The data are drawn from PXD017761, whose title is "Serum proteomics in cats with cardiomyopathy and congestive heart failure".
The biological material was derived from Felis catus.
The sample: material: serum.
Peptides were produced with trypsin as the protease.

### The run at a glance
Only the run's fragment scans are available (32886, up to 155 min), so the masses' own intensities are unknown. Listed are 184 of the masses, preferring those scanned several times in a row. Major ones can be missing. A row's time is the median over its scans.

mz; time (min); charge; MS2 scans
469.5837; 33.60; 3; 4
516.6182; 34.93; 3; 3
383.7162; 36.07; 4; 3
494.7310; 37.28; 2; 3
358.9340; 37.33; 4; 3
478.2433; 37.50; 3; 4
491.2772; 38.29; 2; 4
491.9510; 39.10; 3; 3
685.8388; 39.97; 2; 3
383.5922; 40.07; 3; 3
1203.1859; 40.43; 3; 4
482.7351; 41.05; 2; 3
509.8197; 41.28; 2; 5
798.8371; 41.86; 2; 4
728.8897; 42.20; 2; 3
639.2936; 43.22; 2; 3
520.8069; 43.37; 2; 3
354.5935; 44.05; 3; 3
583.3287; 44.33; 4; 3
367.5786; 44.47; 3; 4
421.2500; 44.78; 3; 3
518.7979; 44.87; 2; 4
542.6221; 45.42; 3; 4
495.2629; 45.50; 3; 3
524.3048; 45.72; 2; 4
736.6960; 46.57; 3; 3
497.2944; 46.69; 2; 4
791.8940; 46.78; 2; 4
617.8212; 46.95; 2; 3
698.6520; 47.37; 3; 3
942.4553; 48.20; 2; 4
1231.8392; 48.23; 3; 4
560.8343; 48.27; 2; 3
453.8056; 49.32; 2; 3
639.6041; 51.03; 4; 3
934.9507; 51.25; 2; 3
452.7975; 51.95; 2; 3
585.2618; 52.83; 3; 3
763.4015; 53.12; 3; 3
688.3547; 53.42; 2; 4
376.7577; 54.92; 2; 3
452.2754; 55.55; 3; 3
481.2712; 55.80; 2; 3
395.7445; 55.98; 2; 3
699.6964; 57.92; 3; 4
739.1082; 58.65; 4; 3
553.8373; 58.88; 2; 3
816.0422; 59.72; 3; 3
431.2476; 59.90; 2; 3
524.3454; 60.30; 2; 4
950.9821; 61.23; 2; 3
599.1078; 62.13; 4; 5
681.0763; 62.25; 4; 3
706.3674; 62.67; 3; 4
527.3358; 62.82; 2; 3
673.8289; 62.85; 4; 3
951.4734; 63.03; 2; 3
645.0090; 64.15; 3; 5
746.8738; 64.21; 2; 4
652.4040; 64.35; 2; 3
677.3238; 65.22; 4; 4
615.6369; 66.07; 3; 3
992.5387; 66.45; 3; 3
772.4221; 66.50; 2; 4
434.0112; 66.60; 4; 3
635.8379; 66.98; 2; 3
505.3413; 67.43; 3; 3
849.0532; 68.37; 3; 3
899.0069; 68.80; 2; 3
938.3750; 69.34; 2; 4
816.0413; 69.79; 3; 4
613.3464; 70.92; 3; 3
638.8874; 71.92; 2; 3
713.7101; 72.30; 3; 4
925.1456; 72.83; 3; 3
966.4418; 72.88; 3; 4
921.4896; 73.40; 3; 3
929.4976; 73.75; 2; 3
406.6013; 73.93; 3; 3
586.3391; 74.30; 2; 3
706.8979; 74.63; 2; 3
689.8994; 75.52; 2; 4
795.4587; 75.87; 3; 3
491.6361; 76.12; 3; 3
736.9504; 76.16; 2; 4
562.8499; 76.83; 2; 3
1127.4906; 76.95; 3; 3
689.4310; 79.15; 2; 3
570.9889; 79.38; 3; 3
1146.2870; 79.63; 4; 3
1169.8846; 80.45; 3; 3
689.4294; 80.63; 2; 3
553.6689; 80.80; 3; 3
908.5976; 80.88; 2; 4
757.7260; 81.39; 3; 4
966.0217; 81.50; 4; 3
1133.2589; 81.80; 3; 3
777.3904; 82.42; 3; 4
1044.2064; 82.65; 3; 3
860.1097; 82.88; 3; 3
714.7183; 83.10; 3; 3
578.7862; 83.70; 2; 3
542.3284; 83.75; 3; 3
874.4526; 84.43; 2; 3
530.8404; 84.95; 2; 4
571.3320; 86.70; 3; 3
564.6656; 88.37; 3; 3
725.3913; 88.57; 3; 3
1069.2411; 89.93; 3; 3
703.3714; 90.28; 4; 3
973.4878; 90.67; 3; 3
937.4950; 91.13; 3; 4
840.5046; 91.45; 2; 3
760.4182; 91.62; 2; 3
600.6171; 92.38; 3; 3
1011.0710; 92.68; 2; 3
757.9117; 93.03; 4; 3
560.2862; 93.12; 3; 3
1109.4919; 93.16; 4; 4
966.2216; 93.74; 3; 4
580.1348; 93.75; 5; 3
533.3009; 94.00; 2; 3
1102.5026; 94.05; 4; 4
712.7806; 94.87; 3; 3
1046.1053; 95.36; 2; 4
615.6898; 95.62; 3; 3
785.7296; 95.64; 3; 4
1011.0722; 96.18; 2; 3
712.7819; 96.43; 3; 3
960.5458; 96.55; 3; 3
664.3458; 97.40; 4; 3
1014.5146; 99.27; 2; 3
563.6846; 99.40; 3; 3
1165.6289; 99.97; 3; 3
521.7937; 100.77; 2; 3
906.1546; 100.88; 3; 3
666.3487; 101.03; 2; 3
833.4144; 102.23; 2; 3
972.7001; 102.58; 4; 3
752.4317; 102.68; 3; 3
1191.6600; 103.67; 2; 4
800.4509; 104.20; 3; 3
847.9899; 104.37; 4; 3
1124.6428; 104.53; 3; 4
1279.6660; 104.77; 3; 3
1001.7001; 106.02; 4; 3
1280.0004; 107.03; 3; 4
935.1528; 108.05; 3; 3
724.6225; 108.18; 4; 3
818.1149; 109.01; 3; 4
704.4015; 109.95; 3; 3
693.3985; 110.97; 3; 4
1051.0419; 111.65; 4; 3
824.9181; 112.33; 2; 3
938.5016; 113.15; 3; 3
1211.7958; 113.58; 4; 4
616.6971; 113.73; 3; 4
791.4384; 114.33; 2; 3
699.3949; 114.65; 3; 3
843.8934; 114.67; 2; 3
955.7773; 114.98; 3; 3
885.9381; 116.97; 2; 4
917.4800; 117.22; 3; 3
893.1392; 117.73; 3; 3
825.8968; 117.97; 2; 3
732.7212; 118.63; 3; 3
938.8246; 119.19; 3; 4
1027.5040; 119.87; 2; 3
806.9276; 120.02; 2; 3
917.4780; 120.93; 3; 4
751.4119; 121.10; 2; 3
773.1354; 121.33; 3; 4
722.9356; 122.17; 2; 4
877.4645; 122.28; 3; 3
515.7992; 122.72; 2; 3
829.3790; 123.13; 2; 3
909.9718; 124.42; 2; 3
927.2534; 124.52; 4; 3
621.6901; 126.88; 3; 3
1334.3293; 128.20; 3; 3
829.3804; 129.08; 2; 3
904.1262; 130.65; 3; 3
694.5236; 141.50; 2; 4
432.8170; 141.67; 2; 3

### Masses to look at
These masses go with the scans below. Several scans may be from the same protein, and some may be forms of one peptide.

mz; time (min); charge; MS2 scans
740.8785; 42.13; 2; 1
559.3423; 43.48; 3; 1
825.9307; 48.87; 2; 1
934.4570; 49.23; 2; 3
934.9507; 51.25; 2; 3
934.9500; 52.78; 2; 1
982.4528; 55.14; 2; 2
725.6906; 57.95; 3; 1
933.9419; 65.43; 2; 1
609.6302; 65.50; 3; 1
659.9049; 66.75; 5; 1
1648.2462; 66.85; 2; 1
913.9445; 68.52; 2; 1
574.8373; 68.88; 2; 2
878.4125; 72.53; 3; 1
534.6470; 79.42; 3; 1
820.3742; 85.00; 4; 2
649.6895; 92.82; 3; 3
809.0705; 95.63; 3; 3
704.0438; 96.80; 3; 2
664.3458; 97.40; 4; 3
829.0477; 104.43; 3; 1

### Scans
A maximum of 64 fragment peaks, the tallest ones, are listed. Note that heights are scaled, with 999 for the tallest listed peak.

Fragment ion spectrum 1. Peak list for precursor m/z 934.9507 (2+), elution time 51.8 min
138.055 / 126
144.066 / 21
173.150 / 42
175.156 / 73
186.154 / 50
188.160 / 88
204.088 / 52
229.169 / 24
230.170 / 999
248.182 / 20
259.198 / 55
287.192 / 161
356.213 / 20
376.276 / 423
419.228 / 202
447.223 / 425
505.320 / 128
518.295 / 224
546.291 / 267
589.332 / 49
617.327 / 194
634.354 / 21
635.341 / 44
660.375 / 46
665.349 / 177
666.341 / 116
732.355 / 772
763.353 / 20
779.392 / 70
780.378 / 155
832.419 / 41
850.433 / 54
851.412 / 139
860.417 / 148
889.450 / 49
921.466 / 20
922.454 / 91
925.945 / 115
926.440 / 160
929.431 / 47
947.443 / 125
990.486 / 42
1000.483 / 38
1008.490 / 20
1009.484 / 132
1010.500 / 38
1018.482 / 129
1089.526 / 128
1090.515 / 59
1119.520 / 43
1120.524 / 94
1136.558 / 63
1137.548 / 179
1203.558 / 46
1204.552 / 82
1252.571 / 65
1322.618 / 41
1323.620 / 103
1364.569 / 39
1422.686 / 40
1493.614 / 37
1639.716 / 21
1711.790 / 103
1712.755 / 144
Suggested sequence: [+229.1629]-GC[+57.0215]VADQSAAN[+0.9840]C[+57.0215]EK[+229.1629] - confident, 99%
Protein: Albumin (ALB, P49064)
Labelled peaks: intact tag 230.17, a1 259.20, b1 287.19, y1 376.28, a2 419.23, b2 447.22, y2 505.32, a3 518.30, b3 546.29, a4 589.33, b4 617.33, y3 665.35, b5 732.36, y4-NH3 763.35, y4 780.38, a6 832.42, y5 851.41, b6 860.42, y6 922.45, precursor-H2O(2+) 925.95, precursor-NH3(2+) 926.44, b7-H2O 929.43, b7 947.44, a8 990.49, b8-H2O 1000.48, y7 1009.48, b8 1018.48, b9 1089.53, y8-H2O 1119.52, y8-NH3 1120.52, y8 1137.55, b10 1204.55, y9 1252.57, y10 1323.62, b11 1364.57, y11 1422.69, b12 1493.61

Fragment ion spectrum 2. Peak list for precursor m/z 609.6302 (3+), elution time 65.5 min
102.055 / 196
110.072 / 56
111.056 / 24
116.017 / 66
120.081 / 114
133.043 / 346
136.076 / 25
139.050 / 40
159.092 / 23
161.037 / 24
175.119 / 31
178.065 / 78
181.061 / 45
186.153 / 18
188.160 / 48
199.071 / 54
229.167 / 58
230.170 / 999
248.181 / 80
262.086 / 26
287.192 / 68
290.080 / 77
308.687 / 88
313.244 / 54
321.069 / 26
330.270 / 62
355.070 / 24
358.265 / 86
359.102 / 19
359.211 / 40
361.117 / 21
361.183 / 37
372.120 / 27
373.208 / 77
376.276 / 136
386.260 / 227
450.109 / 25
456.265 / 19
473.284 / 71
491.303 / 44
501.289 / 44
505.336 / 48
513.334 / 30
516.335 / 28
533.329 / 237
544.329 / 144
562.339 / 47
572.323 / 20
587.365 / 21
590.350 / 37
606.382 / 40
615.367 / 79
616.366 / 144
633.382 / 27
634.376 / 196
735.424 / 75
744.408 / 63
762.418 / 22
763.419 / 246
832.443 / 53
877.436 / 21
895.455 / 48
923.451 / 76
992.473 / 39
Suggested sequence: no peptide assigned

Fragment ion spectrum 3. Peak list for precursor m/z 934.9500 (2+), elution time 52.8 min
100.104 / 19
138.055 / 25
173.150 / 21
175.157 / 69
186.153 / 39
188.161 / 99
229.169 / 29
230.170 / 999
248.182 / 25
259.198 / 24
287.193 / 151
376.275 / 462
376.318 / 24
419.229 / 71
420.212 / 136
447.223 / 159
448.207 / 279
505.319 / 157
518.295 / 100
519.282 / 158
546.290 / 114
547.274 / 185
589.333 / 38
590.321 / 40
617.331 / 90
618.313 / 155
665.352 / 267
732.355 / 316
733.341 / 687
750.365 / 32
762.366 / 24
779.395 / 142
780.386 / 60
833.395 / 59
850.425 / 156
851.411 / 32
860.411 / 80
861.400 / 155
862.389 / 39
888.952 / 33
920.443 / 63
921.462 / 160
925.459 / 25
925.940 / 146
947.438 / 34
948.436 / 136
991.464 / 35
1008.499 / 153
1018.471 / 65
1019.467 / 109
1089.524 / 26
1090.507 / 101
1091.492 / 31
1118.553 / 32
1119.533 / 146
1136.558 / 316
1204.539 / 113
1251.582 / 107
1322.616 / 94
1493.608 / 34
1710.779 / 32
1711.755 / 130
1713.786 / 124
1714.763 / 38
Suggested sequence: none found

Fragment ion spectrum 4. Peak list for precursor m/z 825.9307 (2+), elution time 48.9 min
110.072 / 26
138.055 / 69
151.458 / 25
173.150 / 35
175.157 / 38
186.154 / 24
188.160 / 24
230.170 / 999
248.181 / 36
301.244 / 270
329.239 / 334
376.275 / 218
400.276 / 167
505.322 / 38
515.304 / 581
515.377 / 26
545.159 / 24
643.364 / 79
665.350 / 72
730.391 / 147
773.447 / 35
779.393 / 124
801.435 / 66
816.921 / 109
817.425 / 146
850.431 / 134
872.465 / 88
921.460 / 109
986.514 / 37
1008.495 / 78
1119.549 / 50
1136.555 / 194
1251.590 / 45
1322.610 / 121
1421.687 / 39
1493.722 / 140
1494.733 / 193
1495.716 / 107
Compared with scan 1, the neutral mass is about 218.04 Da lighter. The peaks in common include that scan's y1, y2 and y3. Moved by the same mass: scan 1's b10 to 986.51 (b8 here).
Suggested sequence: [+229.1629]-VADQSAANC[+57.0215]EK[+229.1629] - confident, 99%
Protein: Albumin (ALB, P49064)
Labelled peaks: intact tag 230.17, a1 301.24, b1 329.24, y1 376.28, b2 400.28, y2 505.32, b3 515.30, b4 643.36, y3 665.35, b5 730.39, y4 779.39, b6 801.44, precursor-H2O(2+) 816.92, precursor-NH3(2+) 817.43, y5 850.43, b7 872.47, y6 921.46, b8 986.51, y7 1008.50, y8-NH3 1119.55, y8 1136.56, y9 1251.59, y10 1322.61

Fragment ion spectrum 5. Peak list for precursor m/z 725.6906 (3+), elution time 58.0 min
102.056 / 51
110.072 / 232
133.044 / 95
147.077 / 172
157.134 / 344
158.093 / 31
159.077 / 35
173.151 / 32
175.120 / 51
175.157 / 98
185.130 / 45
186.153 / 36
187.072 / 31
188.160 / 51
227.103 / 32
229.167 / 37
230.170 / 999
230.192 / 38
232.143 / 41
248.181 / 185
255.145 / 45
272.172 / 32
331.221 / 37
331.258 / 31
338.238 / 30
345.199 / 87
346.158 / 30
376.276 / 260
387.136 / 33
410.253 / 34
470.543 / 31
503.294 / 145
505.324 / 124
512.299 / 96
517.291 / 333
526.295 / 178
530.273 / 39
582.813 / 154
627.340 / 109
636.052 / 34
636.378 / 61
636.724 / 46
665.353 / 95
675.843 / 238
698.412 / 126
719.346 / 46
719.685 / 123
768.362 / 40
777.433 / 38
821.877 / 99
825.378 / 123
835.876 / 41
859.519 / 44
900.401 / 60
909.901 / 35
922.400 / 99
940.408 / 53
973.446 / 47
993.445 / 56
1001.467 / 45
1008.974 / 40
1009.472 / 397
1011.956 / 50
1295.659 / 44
Suggested sequence: [+229.1629]-DK[+229.1629]YGEMAD[-18.0106]C[+57.0215]C[+57.0215]EK[+229.1629] - leaning, 65%; or [+229.1629]-DK[+229.1629]YGE[-18.0106]MADC[+57.0215]C[+57.0215]EK[+229.1629] - doubtful, 20%; or other - doubtful, 15%
The site of the modification is ambiguous.
Protein: Albumin (ALB, P49064)
Labelled peaks for the leading candidate: imm(E) 102.06, imm(C(cam)) 133.04, intact tag 230.17, b1 345.20, y1 376.28, y2 505.32, b5-H2O(2+) 517.29, b5(2+) 526.30, b6-H2O(2+) 582.81, b7(2+) 627.34, y3 665.35, b8(2+) 675.84, precursor-H2O(3+) 719.69, y4 825.38, b10(2+) 835.88, b11(2+) 900.40, y5 922.40, y6 993.45

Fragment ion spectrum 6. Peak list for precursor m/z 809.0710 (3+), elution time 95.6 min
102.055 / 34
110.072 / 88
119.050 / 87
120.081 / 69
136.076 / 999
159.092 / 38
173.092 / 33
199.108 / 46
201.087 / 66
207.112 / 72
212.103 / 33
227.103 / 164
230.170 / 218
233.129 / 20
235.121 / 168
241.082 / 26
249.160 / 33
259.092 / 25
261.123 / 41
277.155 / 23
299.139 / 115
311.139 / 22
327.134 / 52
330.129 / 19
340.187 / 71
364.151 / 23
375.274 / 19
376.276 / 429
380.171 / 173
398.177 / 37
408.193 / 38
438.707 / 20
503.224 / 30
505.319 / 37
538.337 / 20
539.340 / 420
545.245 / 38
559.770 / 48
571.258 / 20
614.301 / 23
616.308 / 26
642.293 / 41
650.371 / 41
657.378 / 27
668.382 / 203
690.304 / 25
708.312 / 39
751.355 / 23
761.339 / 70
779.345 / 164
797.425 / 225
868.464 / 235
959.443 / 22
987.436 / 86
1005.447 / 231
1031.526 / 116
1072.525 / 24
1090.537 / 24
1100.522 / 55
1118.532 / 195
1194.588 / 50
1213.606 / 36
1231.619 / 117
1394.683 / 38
Suggested sequence: HPYFYAPELLYYAEEYK[+229.1629] - confident, 99%
Protein: Albumin (ALB, P49064)
Labelled peaks: imm(E) 102.06, imm(H) 110.07, imm(F) 120.08, imm(Y) 136.08, internal-AE-CO 173.09, internal-PE-CO 199.11, internal-AE 201.09, internal-PE 227.10, intact tag 230.17, internal-PY-CO 233.13, b2 235.12, internal-EE-H2O 241.08, internal-LY-CO 249.16, internal-EE 259.09, internal-PY 261.12, internal-LY 277.16, internal-YY-CO 299.14, internal-YF 311.14, internal-YY 327.13, internal-AEE 330.13, internal-PEL 340.19, internal-YAE 364.15, y1 376.28, b3-H2O 380.17, internal-PYF 408.19, b7(2+) 438.71, b8(2+) 503.22, y2 539.34, b4 545.25, b9(2+) 559.77, internal-PYFY 571.26, b10(2+) 616.31, internal-PYFYA 642.29, y3-H2O 650.37, y3 668.38, b5-H2O 690.30, b5 708.31, a6 751.36, b6-H2O 761.34, b6 779.35, y4 797.43, y5 868.46, b8-H2O 987.44, b8 1005.45, y6 1031.53, a9 1090.54, b9-H2O 1100.52, b9 1118.53, y7 1194.59, b10-H2O 1213.61, b10 1231.62, b11 1394.68

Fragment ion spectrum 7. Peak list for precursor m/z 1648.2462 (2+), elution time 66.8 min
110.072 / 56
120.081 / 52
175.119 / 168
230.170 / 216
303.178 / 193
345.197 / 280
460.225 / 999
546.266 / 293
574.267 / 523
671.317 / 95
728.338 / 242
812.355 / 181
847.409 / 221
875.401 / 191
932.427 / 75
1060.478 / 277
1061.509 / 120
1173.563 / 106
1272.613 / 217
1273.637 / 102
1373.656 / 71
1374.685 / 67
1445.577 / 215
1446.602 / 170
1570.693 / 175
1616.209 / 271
Suggested sequence: [+229.1629]-DDNPGFGQLVTPEADAM[+15.9949]C[+57.0215]TAFHENEQR isolated at M+1 - fairly confident, 90%; or [+229.1629]-DDNPGFGQLVTP[+15.9949]EADAMC[+57.0215]TAFHENEQR isolated at M+1 - doubtful, 5%
The site of the modification is ambiguous.
Protein: Albumin (ALB, P49064)
Labelled peaks for the leading candidate: imm(H) 110.07, imm(F) 120.08, y1 175.12, intact tag 230.17, y2 303.18, b1 345.20, b2 460.23, y4 546.27, b3 574.27, b4 671.32, b5 728.34, y6 812.36, a6 847.41, b6 875.40, b7 932.43, b8 1060.48, b9 1173.56

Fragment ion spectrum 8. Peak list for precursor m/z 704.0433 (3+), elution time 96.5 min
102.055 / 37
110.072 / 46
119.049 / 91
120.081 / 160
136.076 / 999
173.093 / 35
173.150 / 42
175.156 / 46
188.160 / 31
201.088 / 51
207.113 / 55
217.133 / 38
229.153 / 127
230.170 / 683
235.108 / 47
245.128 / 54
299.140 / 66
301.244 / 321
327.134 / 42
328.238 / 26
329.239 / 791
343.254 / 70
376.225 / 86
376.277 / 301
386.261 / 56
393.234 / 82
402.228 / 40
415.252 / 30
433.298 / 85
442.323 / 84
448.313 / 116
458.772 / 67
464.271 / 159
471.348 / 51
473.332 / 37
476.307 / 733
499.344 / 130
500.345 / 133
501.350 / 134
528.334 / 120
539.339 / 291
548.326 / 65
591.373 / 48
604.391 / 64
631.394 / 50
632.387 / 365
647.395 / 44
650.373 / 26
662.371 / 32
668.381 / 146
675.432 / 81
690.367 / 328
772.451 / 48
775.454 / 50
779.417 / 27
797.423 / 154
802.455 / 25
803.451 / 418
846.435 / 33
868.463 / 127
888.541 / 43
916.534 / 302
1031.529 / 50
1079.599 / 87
Compared with scan 6, the neutral mass is about 315.08 Da lighter. Recurring here: scan 6's y1, y2, y3, y4, y5 and y6. Moved by the same mass: scan 6's b5 to 393.23 (b1 here), b6 to 464.27 (b2 here), b8 to 690.37 (b4 here), b9 to 803.45 (b5 here), b10 to 916.53 (b6 here).
Suggested sequence: [+229.1629]-YAPELLYYAEEYK[+229.1629] - confident, 99%
Protein: Albumin (ALB, P49064)
Labelled peaks: imm(E) 102.06, imm(Y) 136.08, intact tag 230.17, y1 376.28, b1 393.23, b2 464.27, y2 539.34, y3-H2O 650.37, a4 662.37, y3 668.38, b4 690.37, a5 775.45, y4-H2O 779.42, y4 797.42, b5 803.45, y5 868.46, a6 888.54, b6 916.53, y6 1031.53, b7 1079.60

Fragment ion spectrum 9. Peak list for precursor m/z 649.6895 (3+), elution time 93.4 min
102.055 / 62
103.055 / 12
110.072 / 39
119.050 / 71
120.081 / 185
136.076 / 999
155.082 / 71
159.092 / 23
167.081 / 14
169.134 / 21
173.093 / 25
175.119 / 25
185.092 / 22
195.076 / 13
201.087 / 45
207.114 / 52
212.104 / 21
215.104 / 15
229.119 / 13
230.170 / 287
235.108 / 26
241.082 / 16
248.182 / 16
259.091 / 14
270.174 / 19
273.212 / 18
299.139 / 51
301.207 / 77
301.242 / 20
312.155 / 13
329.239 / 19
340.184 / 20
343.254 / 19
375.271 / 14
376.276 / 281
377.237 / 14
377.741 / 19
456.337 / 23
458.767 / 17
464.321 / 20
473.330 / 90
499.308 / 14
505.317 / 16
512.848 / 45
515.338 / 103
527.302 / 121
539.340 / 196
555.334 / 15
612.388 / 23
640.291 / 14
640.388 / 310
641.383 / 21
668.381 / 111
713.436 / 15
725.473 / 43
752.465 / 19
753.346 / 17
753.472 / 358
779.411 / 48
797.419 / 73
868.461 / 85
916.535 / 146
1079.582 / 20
Against scan 8, this peptide measures about 163.06 Da lighter. Recurring here: scan 8's y1, y2, y3, y4 and y5. Moved by the same mass: scan 8's b2 to 301.21 (b1 here), b4 to 527.30 (b3 here), b5 to 640.39 (b4 here), b6 to 753.47 (b5 here), b7 to 916.54 (b6 here).
Suggested sequence: [+229.1629]-APELLYYAEEYK[+229.1629] - confident, 99%
Protein: Albumin (ALB, P49064)
Labelled peaks: imm(E) 102.06, imm(Y) 136.08, internal-AE-CO 173.09, internal-AE 201.09, internal-YA-CO 207.11, intact tag 230.17, internal-YA 235.11, internal-EE-H2O 241.08, internal-EE 259.09, y2(2+) 270.17, a1 273.21, b1 301.21, internal-PEL 340.18, y1 376.28, a3 499.31, b3 527.30, y2 539.34, a4 612.39, b4 640.39, y3 668.38, a5 725.47, b5 753.47, y4-H2O 779.41, y4 797.42, y5 868.46, b6 916.54

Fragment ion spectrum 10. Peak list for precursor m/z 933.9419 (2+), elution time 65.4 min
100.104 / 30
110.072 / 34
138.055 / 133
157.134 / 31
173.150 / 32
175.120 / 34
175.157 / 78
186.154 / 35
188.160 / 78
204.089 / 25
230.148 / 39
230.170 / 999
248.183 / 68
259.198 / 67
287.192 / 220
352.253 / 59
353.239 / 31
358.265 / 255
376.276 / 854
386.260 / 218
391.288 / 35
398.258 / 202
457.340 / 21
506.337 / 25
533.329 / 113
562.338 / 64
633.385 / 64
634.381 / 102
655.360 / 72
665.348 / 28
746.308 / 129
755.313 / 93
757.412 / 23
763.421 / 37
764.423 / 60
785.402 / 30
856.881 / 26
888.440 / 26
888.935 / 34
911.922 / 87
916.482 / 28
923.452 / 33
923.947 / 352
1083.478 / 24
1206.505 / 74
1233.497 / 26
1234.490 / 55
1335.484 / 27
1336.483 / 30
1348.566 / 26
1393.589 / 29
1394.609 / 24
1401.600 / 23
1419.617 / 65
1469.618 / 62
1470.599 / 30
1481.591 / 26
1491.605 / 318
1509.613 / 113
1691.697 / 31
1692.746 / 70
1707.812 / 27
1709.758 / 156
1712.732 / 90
Suggested sequence: [+229.1629]-GVFTEC[+57.0215]C[+57.0215]EAADK[+229.1629] with a sodium ion in place of a proton (+21.982 Da); the site is not settled - fairly confident, 90%
Protein: Albumin (ALB, P49064)
Labelled peaks: intact tag 230.17, a1 259.20, b1 287.19, a2 358.27, y1 376.28, b2 386.26, b3 533.33, y3 562.34, y4 633.39, b4 634.38, b5 763.42, b6 923.45, b7 1083.48, a8 1206.51, y8 1233.50, b8 1234.49, b11 1491.61

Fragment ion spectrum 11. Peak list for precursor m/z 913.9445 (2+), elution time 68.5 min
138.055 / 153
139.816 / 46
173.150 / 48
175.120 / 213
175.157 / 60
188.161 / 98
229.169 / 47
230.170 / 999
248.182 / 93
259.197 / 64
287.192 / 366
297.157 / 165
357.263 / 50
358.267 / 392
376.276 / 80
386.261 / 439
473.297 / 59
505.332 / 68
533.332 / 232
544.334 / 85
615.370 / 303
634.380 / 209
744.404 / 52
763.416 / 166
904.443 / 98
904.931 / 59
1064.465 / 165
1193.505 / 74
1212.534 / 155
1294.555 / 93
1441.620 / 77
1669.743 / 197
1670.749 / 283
Relative to scan 10, this peptide measures about 39.99 Da lighter. Recurring here: scan 10's b1, b2, b3, b4, b5 and y1. Moved by the same mass: that scan's y8 to 1193.51.
Suggested sequence: [+229.1629]-GVFTEC[+57.0215]C[+57.0215]EAAD[-18.0106]K[+229.1629] - fairly confident, 90%
Protein: Albumin (ALB, P49064)
Labelled peaks: intact tag 230.17, a1 259.20, b1 287.19, a2 358.27, y1 376.28, b2 386.26, y2 473.30, a3 505.33, b3 533.33, y3 544.33, y4 615.37, b4 634.38, y5 744.40, b5 763.42, y6 904.44, precursor-H2O(2+) 904.93, y7 1064.47, y8 1193.51, b8 1212.53, y9 1294.56, y10 1441.62

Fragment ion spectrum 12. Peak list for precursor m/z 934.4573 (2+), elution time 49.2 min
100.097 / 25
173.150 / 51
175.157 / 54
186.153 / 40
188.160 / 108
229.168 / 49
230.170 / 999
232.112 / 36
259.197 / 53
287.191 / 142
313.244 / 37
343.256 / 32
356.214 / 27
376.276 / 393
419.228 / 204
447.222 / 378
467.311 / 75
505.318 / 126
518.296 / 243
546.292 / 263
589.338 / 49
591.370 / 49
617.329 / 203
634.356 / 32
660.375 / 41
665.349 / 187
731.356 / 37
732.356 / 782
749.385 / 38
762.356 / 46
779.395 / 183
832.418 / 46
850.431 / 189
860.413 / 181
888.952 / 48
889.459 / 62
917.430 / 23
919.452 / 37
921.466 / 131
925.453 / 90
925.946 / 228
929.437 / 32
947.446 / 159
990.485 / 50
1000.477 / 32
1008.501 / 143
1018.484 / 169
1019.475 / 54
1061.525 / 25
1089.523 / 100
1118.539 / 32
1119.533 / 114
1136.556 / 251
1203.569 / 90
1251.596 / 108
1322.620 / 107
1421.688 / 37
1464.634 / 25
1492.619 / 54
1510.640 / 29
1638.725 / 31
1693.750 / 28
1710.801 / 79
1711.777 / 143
Compared with scan 1, this peptide measures about 0.99 Da lighter. Shared peaks include that scan's b5, b6, b7, b8, b9, y1, y2 and y3. Shifted by that mass: that scan's b10 to 1203.57, y4 to 779.40, y5 to 850.43, y6 to 921.47, y7 to 1008.50.
Suggested sequence: [+229.1629]-GC[+57.0215]VADQSAANC[+57.0215]EK[+229.1629] - confident, 99%
Protein: Albumin (ALB, P49064)
Labelled peaks: intact tag 230.17, a1 259.20, b1 287.19, y1 376.28, a2 419.23, b2 447.22, y2 505.32, a3 518.30, b3 546.29, a4 589.34, b4 617.33, y3 665.35, b5 732.36, y4 779.40, y5-H2O 832.42, y5 850.43, b6 860.41, a7 919.45, y6 921.47, precursor-H2O(2+) 925.45, precursor-NH3(2+) 925.95, b7-H2O 929.44, b7 947.45, y7-H2O 990.49, b8-H2O 1000.48, y7 1008.50, b8 1018.48, a9 1061.53, b9 1089.52, y8-H2O 1118.54, y8-NH3 1119.53, y8 1136.56, b10 1203.57, y9 1251.60, y10 1322.62, y11 1421.69

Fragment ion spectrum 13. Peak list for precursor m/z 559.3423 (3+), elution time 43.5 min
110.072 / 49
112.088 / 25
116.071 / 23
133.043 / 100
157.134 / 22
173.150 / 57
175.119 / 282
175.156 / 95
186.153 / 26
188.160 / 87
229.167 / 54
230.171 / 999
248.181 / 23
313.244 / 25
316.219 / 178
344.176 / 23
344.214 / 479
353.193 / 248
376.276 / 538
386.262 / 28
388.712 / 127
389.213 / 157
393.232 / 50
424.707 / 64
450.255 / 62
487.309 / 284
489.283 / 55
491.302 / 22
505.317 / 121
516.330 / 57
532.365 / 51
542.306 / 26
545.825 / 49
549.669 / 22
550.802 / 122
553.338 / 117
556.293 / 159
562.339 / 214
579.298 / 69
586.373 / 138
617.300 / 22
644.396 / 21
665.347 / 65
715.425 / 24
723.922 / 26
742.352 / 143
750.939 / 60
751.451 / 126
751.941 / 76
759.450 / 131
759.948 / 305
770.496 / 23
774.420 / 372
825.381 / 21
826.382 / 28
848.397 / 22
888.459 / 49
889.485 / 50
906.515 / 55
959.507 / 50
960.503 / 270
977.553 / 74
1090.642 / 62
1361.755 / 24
Suggested sequence: EK[+229.1629]VLASSAK[+229.1629]ER - confident, 98%
Protein: Albumin (ALB, P49064)
Labelled peaks: imm(R-NH3) 112.09, y1 175.12, intact tag 230.17, b2 487.31, y7(2+) 489.28, y10(3+) 516.33, y8(2+) 545.83, precursor-H2O(3+) 553.34, b3 586.37, y3-NH3 644.40, y4-NH3 715.43, b10(2+) 751.45, b5 770.50, y6-NH3 889.49, y6 906.52, y7 977.55, y8 1090.64

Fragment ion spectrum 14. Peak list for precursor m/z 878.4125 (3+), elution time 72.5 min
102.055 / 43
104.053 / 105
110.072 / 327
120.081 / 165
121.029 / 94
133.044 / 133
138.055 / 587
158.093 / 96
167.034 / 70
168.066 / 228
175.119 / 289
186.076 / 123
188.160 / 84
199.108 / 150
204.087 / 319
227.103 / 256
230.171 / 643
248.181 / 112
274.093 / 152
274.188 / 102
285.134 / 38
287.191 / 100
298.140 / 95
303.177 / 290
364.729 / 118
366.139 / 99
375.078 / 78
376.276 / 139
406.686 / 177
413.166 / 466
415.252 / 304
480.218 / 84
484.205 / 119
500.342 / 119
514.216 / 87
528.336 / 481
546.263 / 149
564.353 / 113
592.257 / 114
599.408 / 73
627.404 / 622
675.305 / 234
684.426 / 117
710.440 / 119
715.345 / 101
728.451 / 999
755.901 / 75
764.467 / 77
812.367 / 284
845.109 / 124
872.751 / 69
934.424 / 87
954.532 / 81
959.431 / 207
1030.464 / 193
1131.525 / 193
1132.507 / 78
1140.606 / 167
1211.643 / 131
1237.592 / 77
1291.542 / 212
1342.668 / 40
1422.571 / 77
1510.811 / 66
Suggested sequence: [+229.1629]-GQLVTPEADAMC[+57.0215]TAFHENEQR - confident, 99%
Protein: Albumin (ALB, P49064)
Labelled peaks: imm(E) 102.06, imm(M) 104.05, imm(H) 110.07, imm(F) 120.08, imm(C(cam)) 133.04, y1-NH3 158.09, y1 175.12, internal-TP 199.11, internal-PE 227.10, intact tag 230.17, internal-FH 285.13, b1 287.19, internal-PEA 298.14, y2 303.18, y6(2+) 406.69, internal-PEAD 413.17, b2 415.25, y7(2+) 480.22, internal-PEADA 484.21, a3 500.34, b3 528.34, y4 546.26, a4 599.41, b4 627.40, y5 675.31, b5-H2O 710.44, b5 728.45, y6 812.37, precursor-NH3(3+) 872.75, b7 954.53, y7 959.43, y8 1030.46, y9 1131.53, b9 1140.61, b10 1211.64, y10 1291.54, b11 1342.67, y11 1422.57

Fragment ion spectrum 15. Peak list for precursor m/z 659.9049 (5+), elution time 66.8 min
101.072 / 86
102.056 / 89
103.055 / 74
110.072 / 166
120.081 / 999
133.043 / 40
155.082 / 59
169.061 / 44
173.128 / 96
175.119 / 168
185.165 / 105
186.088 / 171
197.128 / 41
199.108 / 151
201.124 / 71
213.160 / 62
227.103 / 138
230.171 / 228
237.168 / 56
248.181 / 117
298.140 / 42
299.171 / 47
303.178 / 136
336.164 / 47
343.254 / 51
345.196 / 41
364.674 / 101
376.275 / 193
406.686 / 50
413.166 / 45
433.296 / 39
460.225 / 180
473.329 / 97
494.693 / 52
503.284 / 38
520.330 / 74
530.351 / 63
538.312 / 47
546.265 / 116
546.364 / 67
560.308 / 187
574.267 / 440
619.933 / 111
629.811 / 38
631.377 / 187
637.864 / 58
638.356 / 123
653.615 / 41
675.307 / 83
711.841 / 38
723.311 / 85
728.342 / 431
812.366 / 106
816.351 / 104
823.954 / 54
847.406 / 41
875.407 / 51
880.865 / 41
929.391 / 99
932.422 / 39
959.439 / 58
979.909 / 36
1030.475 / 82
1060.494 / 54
Suggested sequence: [+229.1629]-DDNPGFGQLVTPEADAM[+15.9949]C[+57.0215]TAFHENEQR isolated at M+1 - fairly confident, 85%; or other - doubtful, 15%
Protein: Albumin (ALB, P49064)
Labelled peaks: imm(Q) 101.07, imm(E) 102.06, imm(H) 110.07, imm(F) 120.08, imm(C(cam)) 133.04, internal-PG 155.08, internal-VT-CO 173.13, y1 175.12, internal-LV-CO 185.17, internal-GQ 186.09, internal-TP 199.11, internal-VT 201.12, internal-LV 213.16, internal-PE 227.10, intact tag 230.17, internal-PEA 298.14, internal-GQL 299.17, y2 303.18, b1 345.20, y6(2+) 406.69, internal-PEAD 413.17, b2 460.23, y4 546.27, b3 574.27, y5 675.31, b5 728.34, y6 812.37, b6 875.41, b7 932.42, y7 959.44, y8 1030.48, b8 1060.49

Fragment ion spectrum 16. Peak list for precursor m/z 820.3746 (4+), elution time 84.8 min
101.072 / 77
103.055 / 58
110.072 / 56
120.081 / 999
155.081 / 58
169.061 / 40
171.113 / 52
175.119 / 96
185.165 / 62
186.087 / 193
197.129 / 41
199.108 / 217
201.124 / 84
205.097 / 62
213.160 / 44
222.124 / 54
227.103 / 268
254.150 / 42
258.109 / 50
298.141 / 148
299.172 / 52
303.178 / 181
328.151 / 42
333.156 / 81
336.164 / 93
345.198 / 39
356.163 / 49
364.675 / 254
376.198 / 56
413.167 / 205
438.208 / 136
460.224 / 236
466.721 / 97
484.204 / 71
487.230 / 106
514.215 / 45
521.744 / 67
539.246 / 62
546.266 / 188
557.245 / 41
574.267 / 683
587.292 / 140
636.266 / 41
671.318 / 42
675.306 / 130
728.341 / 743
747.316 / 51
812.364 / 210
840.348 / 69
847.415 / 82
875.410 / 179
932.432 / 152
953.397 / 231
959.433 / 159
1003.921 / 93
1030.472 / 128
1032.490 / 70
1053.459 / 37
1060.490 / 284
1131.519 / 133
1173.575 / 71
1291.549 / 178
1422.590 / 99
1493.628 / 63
Against scan 14, the neutral mass is about 645.25 Da heavier. Recurring here: scan 14's y4, y5, y6, y7, y8, y9, y10 and y11. Shifted by that mass: scan 14's b1 to 932.43 (b7 here), b2 to 1060.49 (b8 here), b3 to 1173.58 (b9 here).
Suggested sequence: [+229.1629]-DDNPGFGQLVTPEADAMC[+57.0215]TAFHENEQR - confident, 99%
Protein: Albumin (ALB, P49064)
Labelled peaks: imm(Q) 101.07, imm(H) 110.07, imm(F) 120.08, internal-PG 155.08, internal-TP-CO 171.11, y1 175.12, internal-LV-CO 185.17, internal-GQ 186.09, internal-TP 199.11, internal-VT 201.12, internal-GF 205.10, internal-LV 213.16, internal-PE 227.10, internal-EQ 258.11, internal-PEA 298.14, internal-GQL 299.17, y2 303.18, internal-TPE 328.15, internal-FGQ 333.16, b1 345.20, internal-PEAD 413.17, b2 460.22, internal-PEADA 484.20, internal-PGFGQ 487.23, y4 546.27, b3-NH3 557.25, b3 574.27, b4 671.32, y5 675.31, b5 728.34, y12(2+) 747.32, y6 812.36, y14(2+) 840.35, a6 847.42, b6 875.41, b7 932.43, y16(2+) 953.40, y7 959.43, y17(2+) 1003.92, y8 1030.47, a8 1032.49, y18(2+) 1053.46, b8 1060.49, y9 1131.52, b9 1173.58, y10 1291.55, y11 1422.59, y12 1493.63

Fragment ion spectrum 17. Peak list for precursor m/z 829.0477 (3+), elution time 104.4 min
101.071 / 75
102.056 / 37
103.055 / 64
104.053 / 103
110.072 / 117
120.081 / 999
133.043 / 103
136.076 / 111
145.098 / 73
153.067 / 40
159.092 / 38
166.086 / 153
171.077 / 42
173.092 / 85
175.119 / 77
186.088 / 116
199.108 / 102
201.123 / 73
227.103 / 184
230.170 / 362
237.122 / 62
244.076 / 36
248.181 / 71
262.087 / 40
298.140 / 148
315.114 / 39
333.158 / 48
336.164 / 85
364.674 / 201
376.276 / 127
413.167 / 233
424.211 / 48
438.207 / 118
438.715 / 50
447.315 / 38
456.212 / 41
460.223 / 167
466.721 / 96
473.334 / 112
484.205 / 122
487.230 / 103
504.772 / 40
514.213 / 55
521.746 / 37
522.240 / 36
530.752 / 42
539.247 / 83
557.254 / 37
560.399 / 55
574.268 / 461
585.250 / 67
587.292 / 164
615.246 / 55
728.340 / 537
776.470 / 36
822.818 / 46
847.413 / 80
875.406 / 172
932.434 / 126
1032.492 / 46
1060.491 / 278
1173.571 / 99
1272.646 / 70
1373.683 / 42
Against scan 16, this peptide measures about 793.35 Da lighter. Recurring here: scan 16's b2, b3, b5, b6, b7, b8 and b9. Shifted by that mass: that scan's y7 to 166.09 (y1 here), y8 to 237.12 (y2 here).
Suggested sequence: [+229.1629]-DDNPGFGQLVTPEADAMC[+57.0215]TAF - confident, 99%
Protein: Albumin (ALB, P49064)
Labelled peaks: imm(Q) 101.07, imm(E) 102.06, imm(M) 104.05, imm(F) 120.08, imm(C(cam)) 133.04, internal-TA-CO 145.10, y1 166.09, internal-TA 173.09, internal-GQ 186.09, internal-TP 199.11, internal-VT 201.12, internal-PE 227.10, intact tag 230.17, y2 237.12, internal-C[+57.0215]T-H2O 244.08, internal-C[+57.0215]T 262.09, internal-PEA 298.14, internal-PEAD 413.17, b2 460.22, internal-PEADA 484.21, internal-PGFGQ 487.23, b3 574.27, internal-PEADAM 615.25, b5 728.34, a6 847.41, b6 875.41, b7 932.43, a8 1032.49, b8 1060.49, b9 1173.57, b10 1272.65, b11 1373.68

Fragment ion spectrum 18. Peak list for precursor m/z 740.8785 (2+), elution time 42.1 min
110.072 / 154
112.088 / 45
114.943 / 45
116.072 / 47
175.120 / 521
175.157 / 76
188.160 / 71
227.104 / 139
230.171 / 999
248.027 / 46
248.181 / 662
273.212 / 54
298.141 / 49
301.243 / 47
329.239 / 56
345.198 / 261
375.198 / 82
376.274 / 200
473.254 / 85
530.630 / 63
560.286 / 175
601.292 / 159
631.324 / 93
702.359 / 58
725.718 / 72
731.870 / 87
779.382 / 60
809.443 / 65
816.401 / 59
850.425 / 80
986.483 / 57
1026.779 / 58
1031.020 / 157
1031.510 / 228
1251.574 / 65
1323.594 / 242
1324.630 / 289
Against scan 4, the neutral mass is about 170.10 Da lighter. The peaks in common include scan 4's y1, y4 and y5. Moved by the same mass: scan 4's b3 to 345.20 (b1 here), b4 to 473.25 (b2 here), b5 to 560.29 (b3 here), b6 to 631.32 (b4 here), b7 to 702.36 (b5 here).
Suggested sequence: [+229.1629]-DQSAANC[+57.0215]EK[+229.1629] - confident, 99%
Protein: Albumin (ALB, P49064)
Labelled peaks: intact tag 230.17, b1 345.20, y1 376.27, b2 473.25, b3 560.29, b4 631.32, b5 702.36, precursor-H2O(2+) 731.87, y4 779.38, b6 816.40, y5 850.43

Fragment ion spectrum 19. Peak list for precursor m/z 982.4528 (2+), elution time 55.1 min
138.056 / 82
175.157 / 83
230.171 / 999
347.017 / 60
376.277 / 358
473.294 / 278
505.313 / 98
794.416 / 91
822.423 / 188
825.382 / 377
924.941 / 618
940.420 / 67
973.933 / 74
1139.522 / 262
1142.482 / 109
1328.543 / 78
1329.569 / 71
Suggested sequence: DK[+229.1629]YGEMADC[+57.0215]C[+57.0215]EK[+229.1629] - confident, 99%
Protein: Albumin (ALB, P49064)
Labelled peaks: intact tag 230.17, y1 376.28, b2 473.29, y2 505.31, b5 822.42, y4 825.38, y11(2+) 924.94, y5 940.42, precursor-NH3(2+) 973.93, b8 1139.52, y7 1142.48, y9 1328.54

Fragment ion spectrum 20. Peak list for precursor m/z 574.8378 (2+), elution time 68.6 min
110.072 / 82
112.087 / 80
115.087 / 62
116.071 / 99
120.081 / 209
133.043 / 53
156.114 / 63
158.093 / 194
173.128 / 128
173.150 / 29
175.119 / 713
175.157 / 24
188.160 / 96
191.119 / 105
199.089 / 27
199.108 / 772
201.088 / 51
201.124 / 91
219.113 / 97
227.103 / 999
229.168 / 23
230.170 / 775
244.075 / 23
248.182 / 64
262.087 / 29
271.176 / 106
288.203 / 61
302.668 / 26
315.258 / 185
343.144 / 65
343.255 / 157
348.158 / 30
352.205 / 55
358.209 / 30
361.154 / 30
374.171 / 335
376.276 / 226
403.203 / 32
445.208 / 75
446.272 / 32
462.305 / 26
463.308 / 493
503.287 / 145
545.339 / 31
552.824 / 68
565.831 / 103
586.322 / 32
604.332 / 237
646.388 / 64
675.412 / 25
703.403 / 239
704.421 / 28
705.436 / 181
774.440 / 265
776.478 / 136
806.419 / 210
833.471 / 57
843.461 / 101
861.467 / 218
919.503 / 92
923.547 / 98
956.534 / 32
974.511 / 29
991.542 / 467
Suggested sequence: [+229.1629]-LC[+57.0215]TVASLR - confident, 99%
Protein: Albumin (ALB, P49064)
Labelled peaks: imm(R-NH3) 112.09, imm(C(cam)) 133.04, y1-NH3 158.09, y1 175.12, intact tag 230.17, y2-NH3 271.18, y2 288.20, a1 315.26, internal-C[+57.0215]TV-H2O 343.14, b1 343.26, y3-NH3 358.21, internal-C[+57.0215]TV 361.15, y4 446.27, b2 503.29, y5 545.34, precursor-H2O(2+) 565.83, b3-H2O 586.32, b3 604.33, y6 646.39, b4 703.40, b5 774.44, y7 806.42, a6 833.47, b6-H2O 843.46, b6 861.47, b7-H2O 956.53

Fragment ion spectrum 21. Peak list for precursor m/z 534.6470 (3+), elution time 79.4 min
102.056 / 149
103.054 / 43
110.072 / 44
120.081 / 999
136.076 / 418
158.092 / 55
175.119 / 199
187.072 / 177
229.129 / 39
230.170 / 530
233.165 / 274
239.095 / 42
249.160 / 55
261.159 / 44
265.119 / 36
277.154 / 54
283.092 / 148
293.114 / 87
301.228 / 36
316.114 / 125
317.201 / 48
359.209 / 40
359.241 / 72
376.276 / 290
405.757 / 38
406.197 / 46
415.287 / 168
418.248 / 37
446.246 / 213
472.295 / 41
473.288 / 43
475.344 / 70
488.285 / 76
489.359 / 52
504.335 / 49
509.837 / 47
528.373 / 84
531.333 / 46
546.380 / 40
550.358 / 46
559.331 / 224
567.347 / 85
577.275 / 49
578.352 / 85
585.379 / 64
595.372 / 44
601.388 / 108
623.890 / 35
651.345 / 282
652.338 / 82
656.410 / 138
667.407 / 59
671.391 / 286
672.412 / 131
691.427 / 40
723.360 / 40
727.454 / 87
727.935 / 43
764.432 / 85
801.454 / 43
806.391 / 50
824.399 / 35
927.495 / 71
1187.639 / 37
Suggested sequence: FLGK[+229.1629]YLYEIAR - confident, 99%
Protein: Albumin (ALB, P49064)
Labelled peaks: imm(E) 102.06, imm(F) 120.08, imm(Y) 136.08, y1-NH3 158.09, y1 175.12, y2-NH3 229.13, intact tag 230.17, a2 233.17, internal-YL-CO 249.16, b2 261.16, internal-YE-CO 265.12, internal-YL 277.15, internal-YE 293.11, y3 359.24, internal-LYE 406.20, internal-GK[+229.1629] 415.29, y4 488.29, internal-LGK[+229.1629] 528.37, internal-GK[+229.1629]Y 578.35, y5 651.35, y9(2+) 671.39, y10(2+) 727.94, y6 764.43, y7 927.50

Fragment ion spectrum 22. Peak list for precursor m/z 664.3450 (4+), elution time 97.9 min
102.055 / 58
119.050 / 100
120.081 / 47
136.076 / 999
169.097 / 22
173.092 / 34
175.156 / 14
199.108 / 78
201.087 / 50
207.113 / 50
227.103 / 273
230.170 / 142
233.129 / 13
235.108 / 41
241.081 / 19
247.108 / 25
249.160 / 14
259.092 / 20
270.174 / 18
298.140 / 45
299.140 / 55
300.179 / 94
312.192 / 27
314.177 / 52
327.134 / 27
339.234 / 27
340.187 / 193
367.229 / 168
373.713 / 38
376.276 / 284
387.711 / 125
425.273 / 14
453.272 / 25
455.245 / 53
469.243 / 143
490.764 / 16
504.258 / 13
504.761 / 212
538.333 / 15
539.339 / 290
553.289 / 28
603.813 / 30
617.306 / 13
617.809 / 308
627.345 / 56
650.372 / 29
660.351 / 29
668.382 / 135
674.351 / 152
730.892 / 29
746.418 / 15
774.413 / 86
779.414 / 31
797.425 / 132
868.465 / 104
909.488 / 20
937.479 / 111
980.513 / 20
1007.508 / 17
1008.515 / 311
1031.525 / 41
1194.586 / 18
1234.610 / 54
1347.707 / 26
Relative to scan 6, the neutral mass is about 229.16 Da heavier. Shared peaks include scan 6's y1, y2, y3, y4, y5, y6 and y7. Moved by the same mass, divided by the ion's charge: scan 6's b4 to 774.41, b5 to 937.48, b6 to 1008.52, b7(2+) to 553.29, b8 to 1234.61.
Suggested sequence: [+229.1629]-HPYFYAPELLYYAEEYK[+229.1629] - confident, 99%
Protein: Albumin (ALB, P49064)
Labelled peaks: imm(E) 102.06, imm(F) 120.08, imm(Y) 136.08, internal-AP 169.10, internal-AE-CO 173.09, internal-PE-CO 199.11, internal-AE 201.09, internal-YA-CO 207.11, internal-PE 227.10, intact tag 230.17, internal-YA 235.11, internal-EE-H2O 241.08, internal-EE 259.09, y2(2+) 270.17, internal-APE 298.14, internal-YY-CO 299.14, b3(2+) 314.18, internal-YY 327.13, a1 339.23, internal-PEL 340.19, b1 367.23, y1 376.28, b4(2+) 387.71, internal-PELL 453.27, b5(2+) 469.24, b6(2+) 504.76, y2 539.34, b7(2+) 553.29, b8(2+) 617.81, b3 627.35, y3-H2O 650.37, y3 668.38, b9(2+) 674.35, b10(2+) 730.89, a4 746.42, b4 774.41, y4-H2O 779.41, y4 797.43, y5 868.47, a5 909.49, b5 937.48, a6 980.51, b6 1008.52, y6 1031.53, y7 1194.59, b8 1234.61

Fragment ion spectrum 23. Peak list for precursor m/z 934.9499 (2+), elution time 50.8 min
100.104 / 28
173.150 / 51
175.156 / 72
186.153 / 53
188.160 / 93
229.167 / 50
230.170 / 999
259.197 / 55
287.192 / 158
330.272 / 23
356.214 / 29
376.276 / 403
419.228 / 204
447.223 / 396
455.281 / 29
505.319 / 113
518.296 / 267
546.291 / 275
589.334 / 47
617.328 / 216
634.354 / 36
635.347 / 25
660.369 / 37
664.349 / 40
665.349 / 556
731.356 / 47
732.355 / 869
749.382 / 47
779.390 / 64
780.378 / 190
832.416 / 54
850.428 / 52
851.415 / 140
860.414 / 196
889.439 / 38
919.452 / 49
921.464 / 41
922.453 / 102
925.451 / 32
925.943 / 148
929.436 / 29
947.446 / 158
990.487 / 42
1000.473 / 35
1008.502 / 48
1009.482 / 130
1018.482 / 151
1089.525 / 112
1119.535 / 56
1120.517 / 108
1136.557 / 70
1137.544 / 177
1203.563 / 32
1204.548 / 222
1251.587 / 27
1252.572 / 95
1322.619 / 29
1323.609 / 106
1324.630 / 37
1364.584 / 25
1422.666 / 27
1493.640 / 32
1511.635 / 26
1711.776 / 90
Same precursor as scan 1. The peaks in common include that scan's y4, y5, y6, y7, y8, y9, y10 and y11.
Suggested sequence: [+229.1629]-GC[+57.0215]VADQSAAN[+0.9840]C[+57.0215]EK[+229.1629] - confident, 99%
Protein: Albumin (ALB, P49064)
Labelled peaks: intact tag 230.17, a1 259.20, b1 287.19, y1 376.28, a2 419.23, b2 447.22, y2 505.32, a3 518.30, b3 546.29, a4 589.33, b4 617.33, y3 665.35, b5 732.36, y4 780.38, a6 832.42, y5 851.42, b6 860.41, a7 919.45, y6 922.45, precursor-H2O(2+) 925.94, b7-H2O 929.44, b7 947.45, a8 990.49, b8-H2O 1000.47, y7 1009.48, b8 1018.48, b9 1089.53, y8-H2O 1119.54, y8-NH3 1120.52, y8 1137.54, b10 1204.55, y9 1252.57, y10 1323.61, b11 1364.58, y11 1422.67

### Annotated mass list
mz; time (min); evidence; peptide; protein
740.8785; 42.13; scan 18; [+229.1629]-DQSAANC[+57.0215]EK[+229.1629]; ALB
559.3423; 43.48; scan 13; EK[+229.1629]VLASSAK[+229.1629]ER; ALB
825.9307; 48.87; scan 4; [+229.1629]-VADQSAANC[+57.0215]EK[+229.1629]; ALB
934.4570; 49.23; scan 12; [+229.1629]-GC[+57.0215]VADQSAANC[+57.0215]EK[+229.1629]; ALB
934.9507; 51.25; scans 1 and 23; [+229.1629]-GC[+57.0215]VADQSAAN[+0.9840]C[+57.0215]EK[+229.1629]; ALB
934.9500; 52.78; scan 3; unlabelled; -
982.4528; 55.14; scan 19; DK[+229.1629]YGEMADC[+57.0215]C[+57.0215]EK[+229.1629]; ALB
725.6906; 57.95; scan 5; [+229.1629]-DK[+229.1629]YGEMAD[-18.0106]C[+57.0215]C[+57.0215]EK[+229.1629] (site uncertain); ALB
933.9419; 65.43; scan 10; [+229.1629]-GVFTEC[+57.0215]C[+57.0215]EAADK[+229.1629] with a sodium ion in place of a proton (+21.982 Da) (unlocalised); ALB
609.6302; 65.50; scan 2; unlabelled; -
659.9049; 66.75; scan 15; [+229.1629]-DDNPGFGQLVTPEADAM[+15.9949]C[+57.0215]TAFHENEQR isolated at M+1; ALB
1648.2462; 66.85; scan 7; [+229.1629]-DDNPGFGQLVTPEADAM[+15.9949]C[+57.0215]TAFHENEQR isolated at M+1 (site uncertain); ALB
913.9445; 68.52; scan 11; [+229.1629]-GVFTEC[+57.0215]C[+57.0215]EAAD[-18.0106]K[+229.1629]; ALB
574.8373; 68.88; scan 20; [+229.1629]-LC[+57.0215]TVASLR; ALB
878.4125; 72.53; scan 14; [+229.1629]-GQLVTPEADAMC[+57.0215]TAFHENEQR; ALB
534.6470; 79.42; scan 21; FLGK[+229.1629]YLYEIAR; ALB
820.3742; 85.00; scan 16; [+229.1629]-DDNPGFGQLVTPEADAMC[+57.0215]TAFHENEQR; ALB
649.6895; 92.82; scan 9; [+229.1629]-APELLYYAEEYK[+229.1629]; ALB
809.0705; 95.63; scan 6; HPYFYAPELLYYAEEYK[+229.1629]; ALB
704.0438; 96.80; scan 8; [+229.1629]-YAPELLYYAEEYK[+229.1629]; ALB
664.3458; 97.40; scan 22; [+229.1629]-HPYFYAPELLYYAEEYK[+229.1629]; ALB
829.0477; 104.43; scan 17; [+229.1629]-DDNPGFGQLVTPEADAMC[+57.0215]TAF; ALB

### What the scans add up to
- Scans 1, 4, 5, 6, 7, 8, 9, 10, 11, 12, 13, 14, 15, 16, 17, 18, 19, 20, 21, 22 and 23: 14 peptides of Albumin (ALB, P49064). These scans cover residues 76-88, 98-117, 131-168, 170-198 and 211-221 of its 608 residues.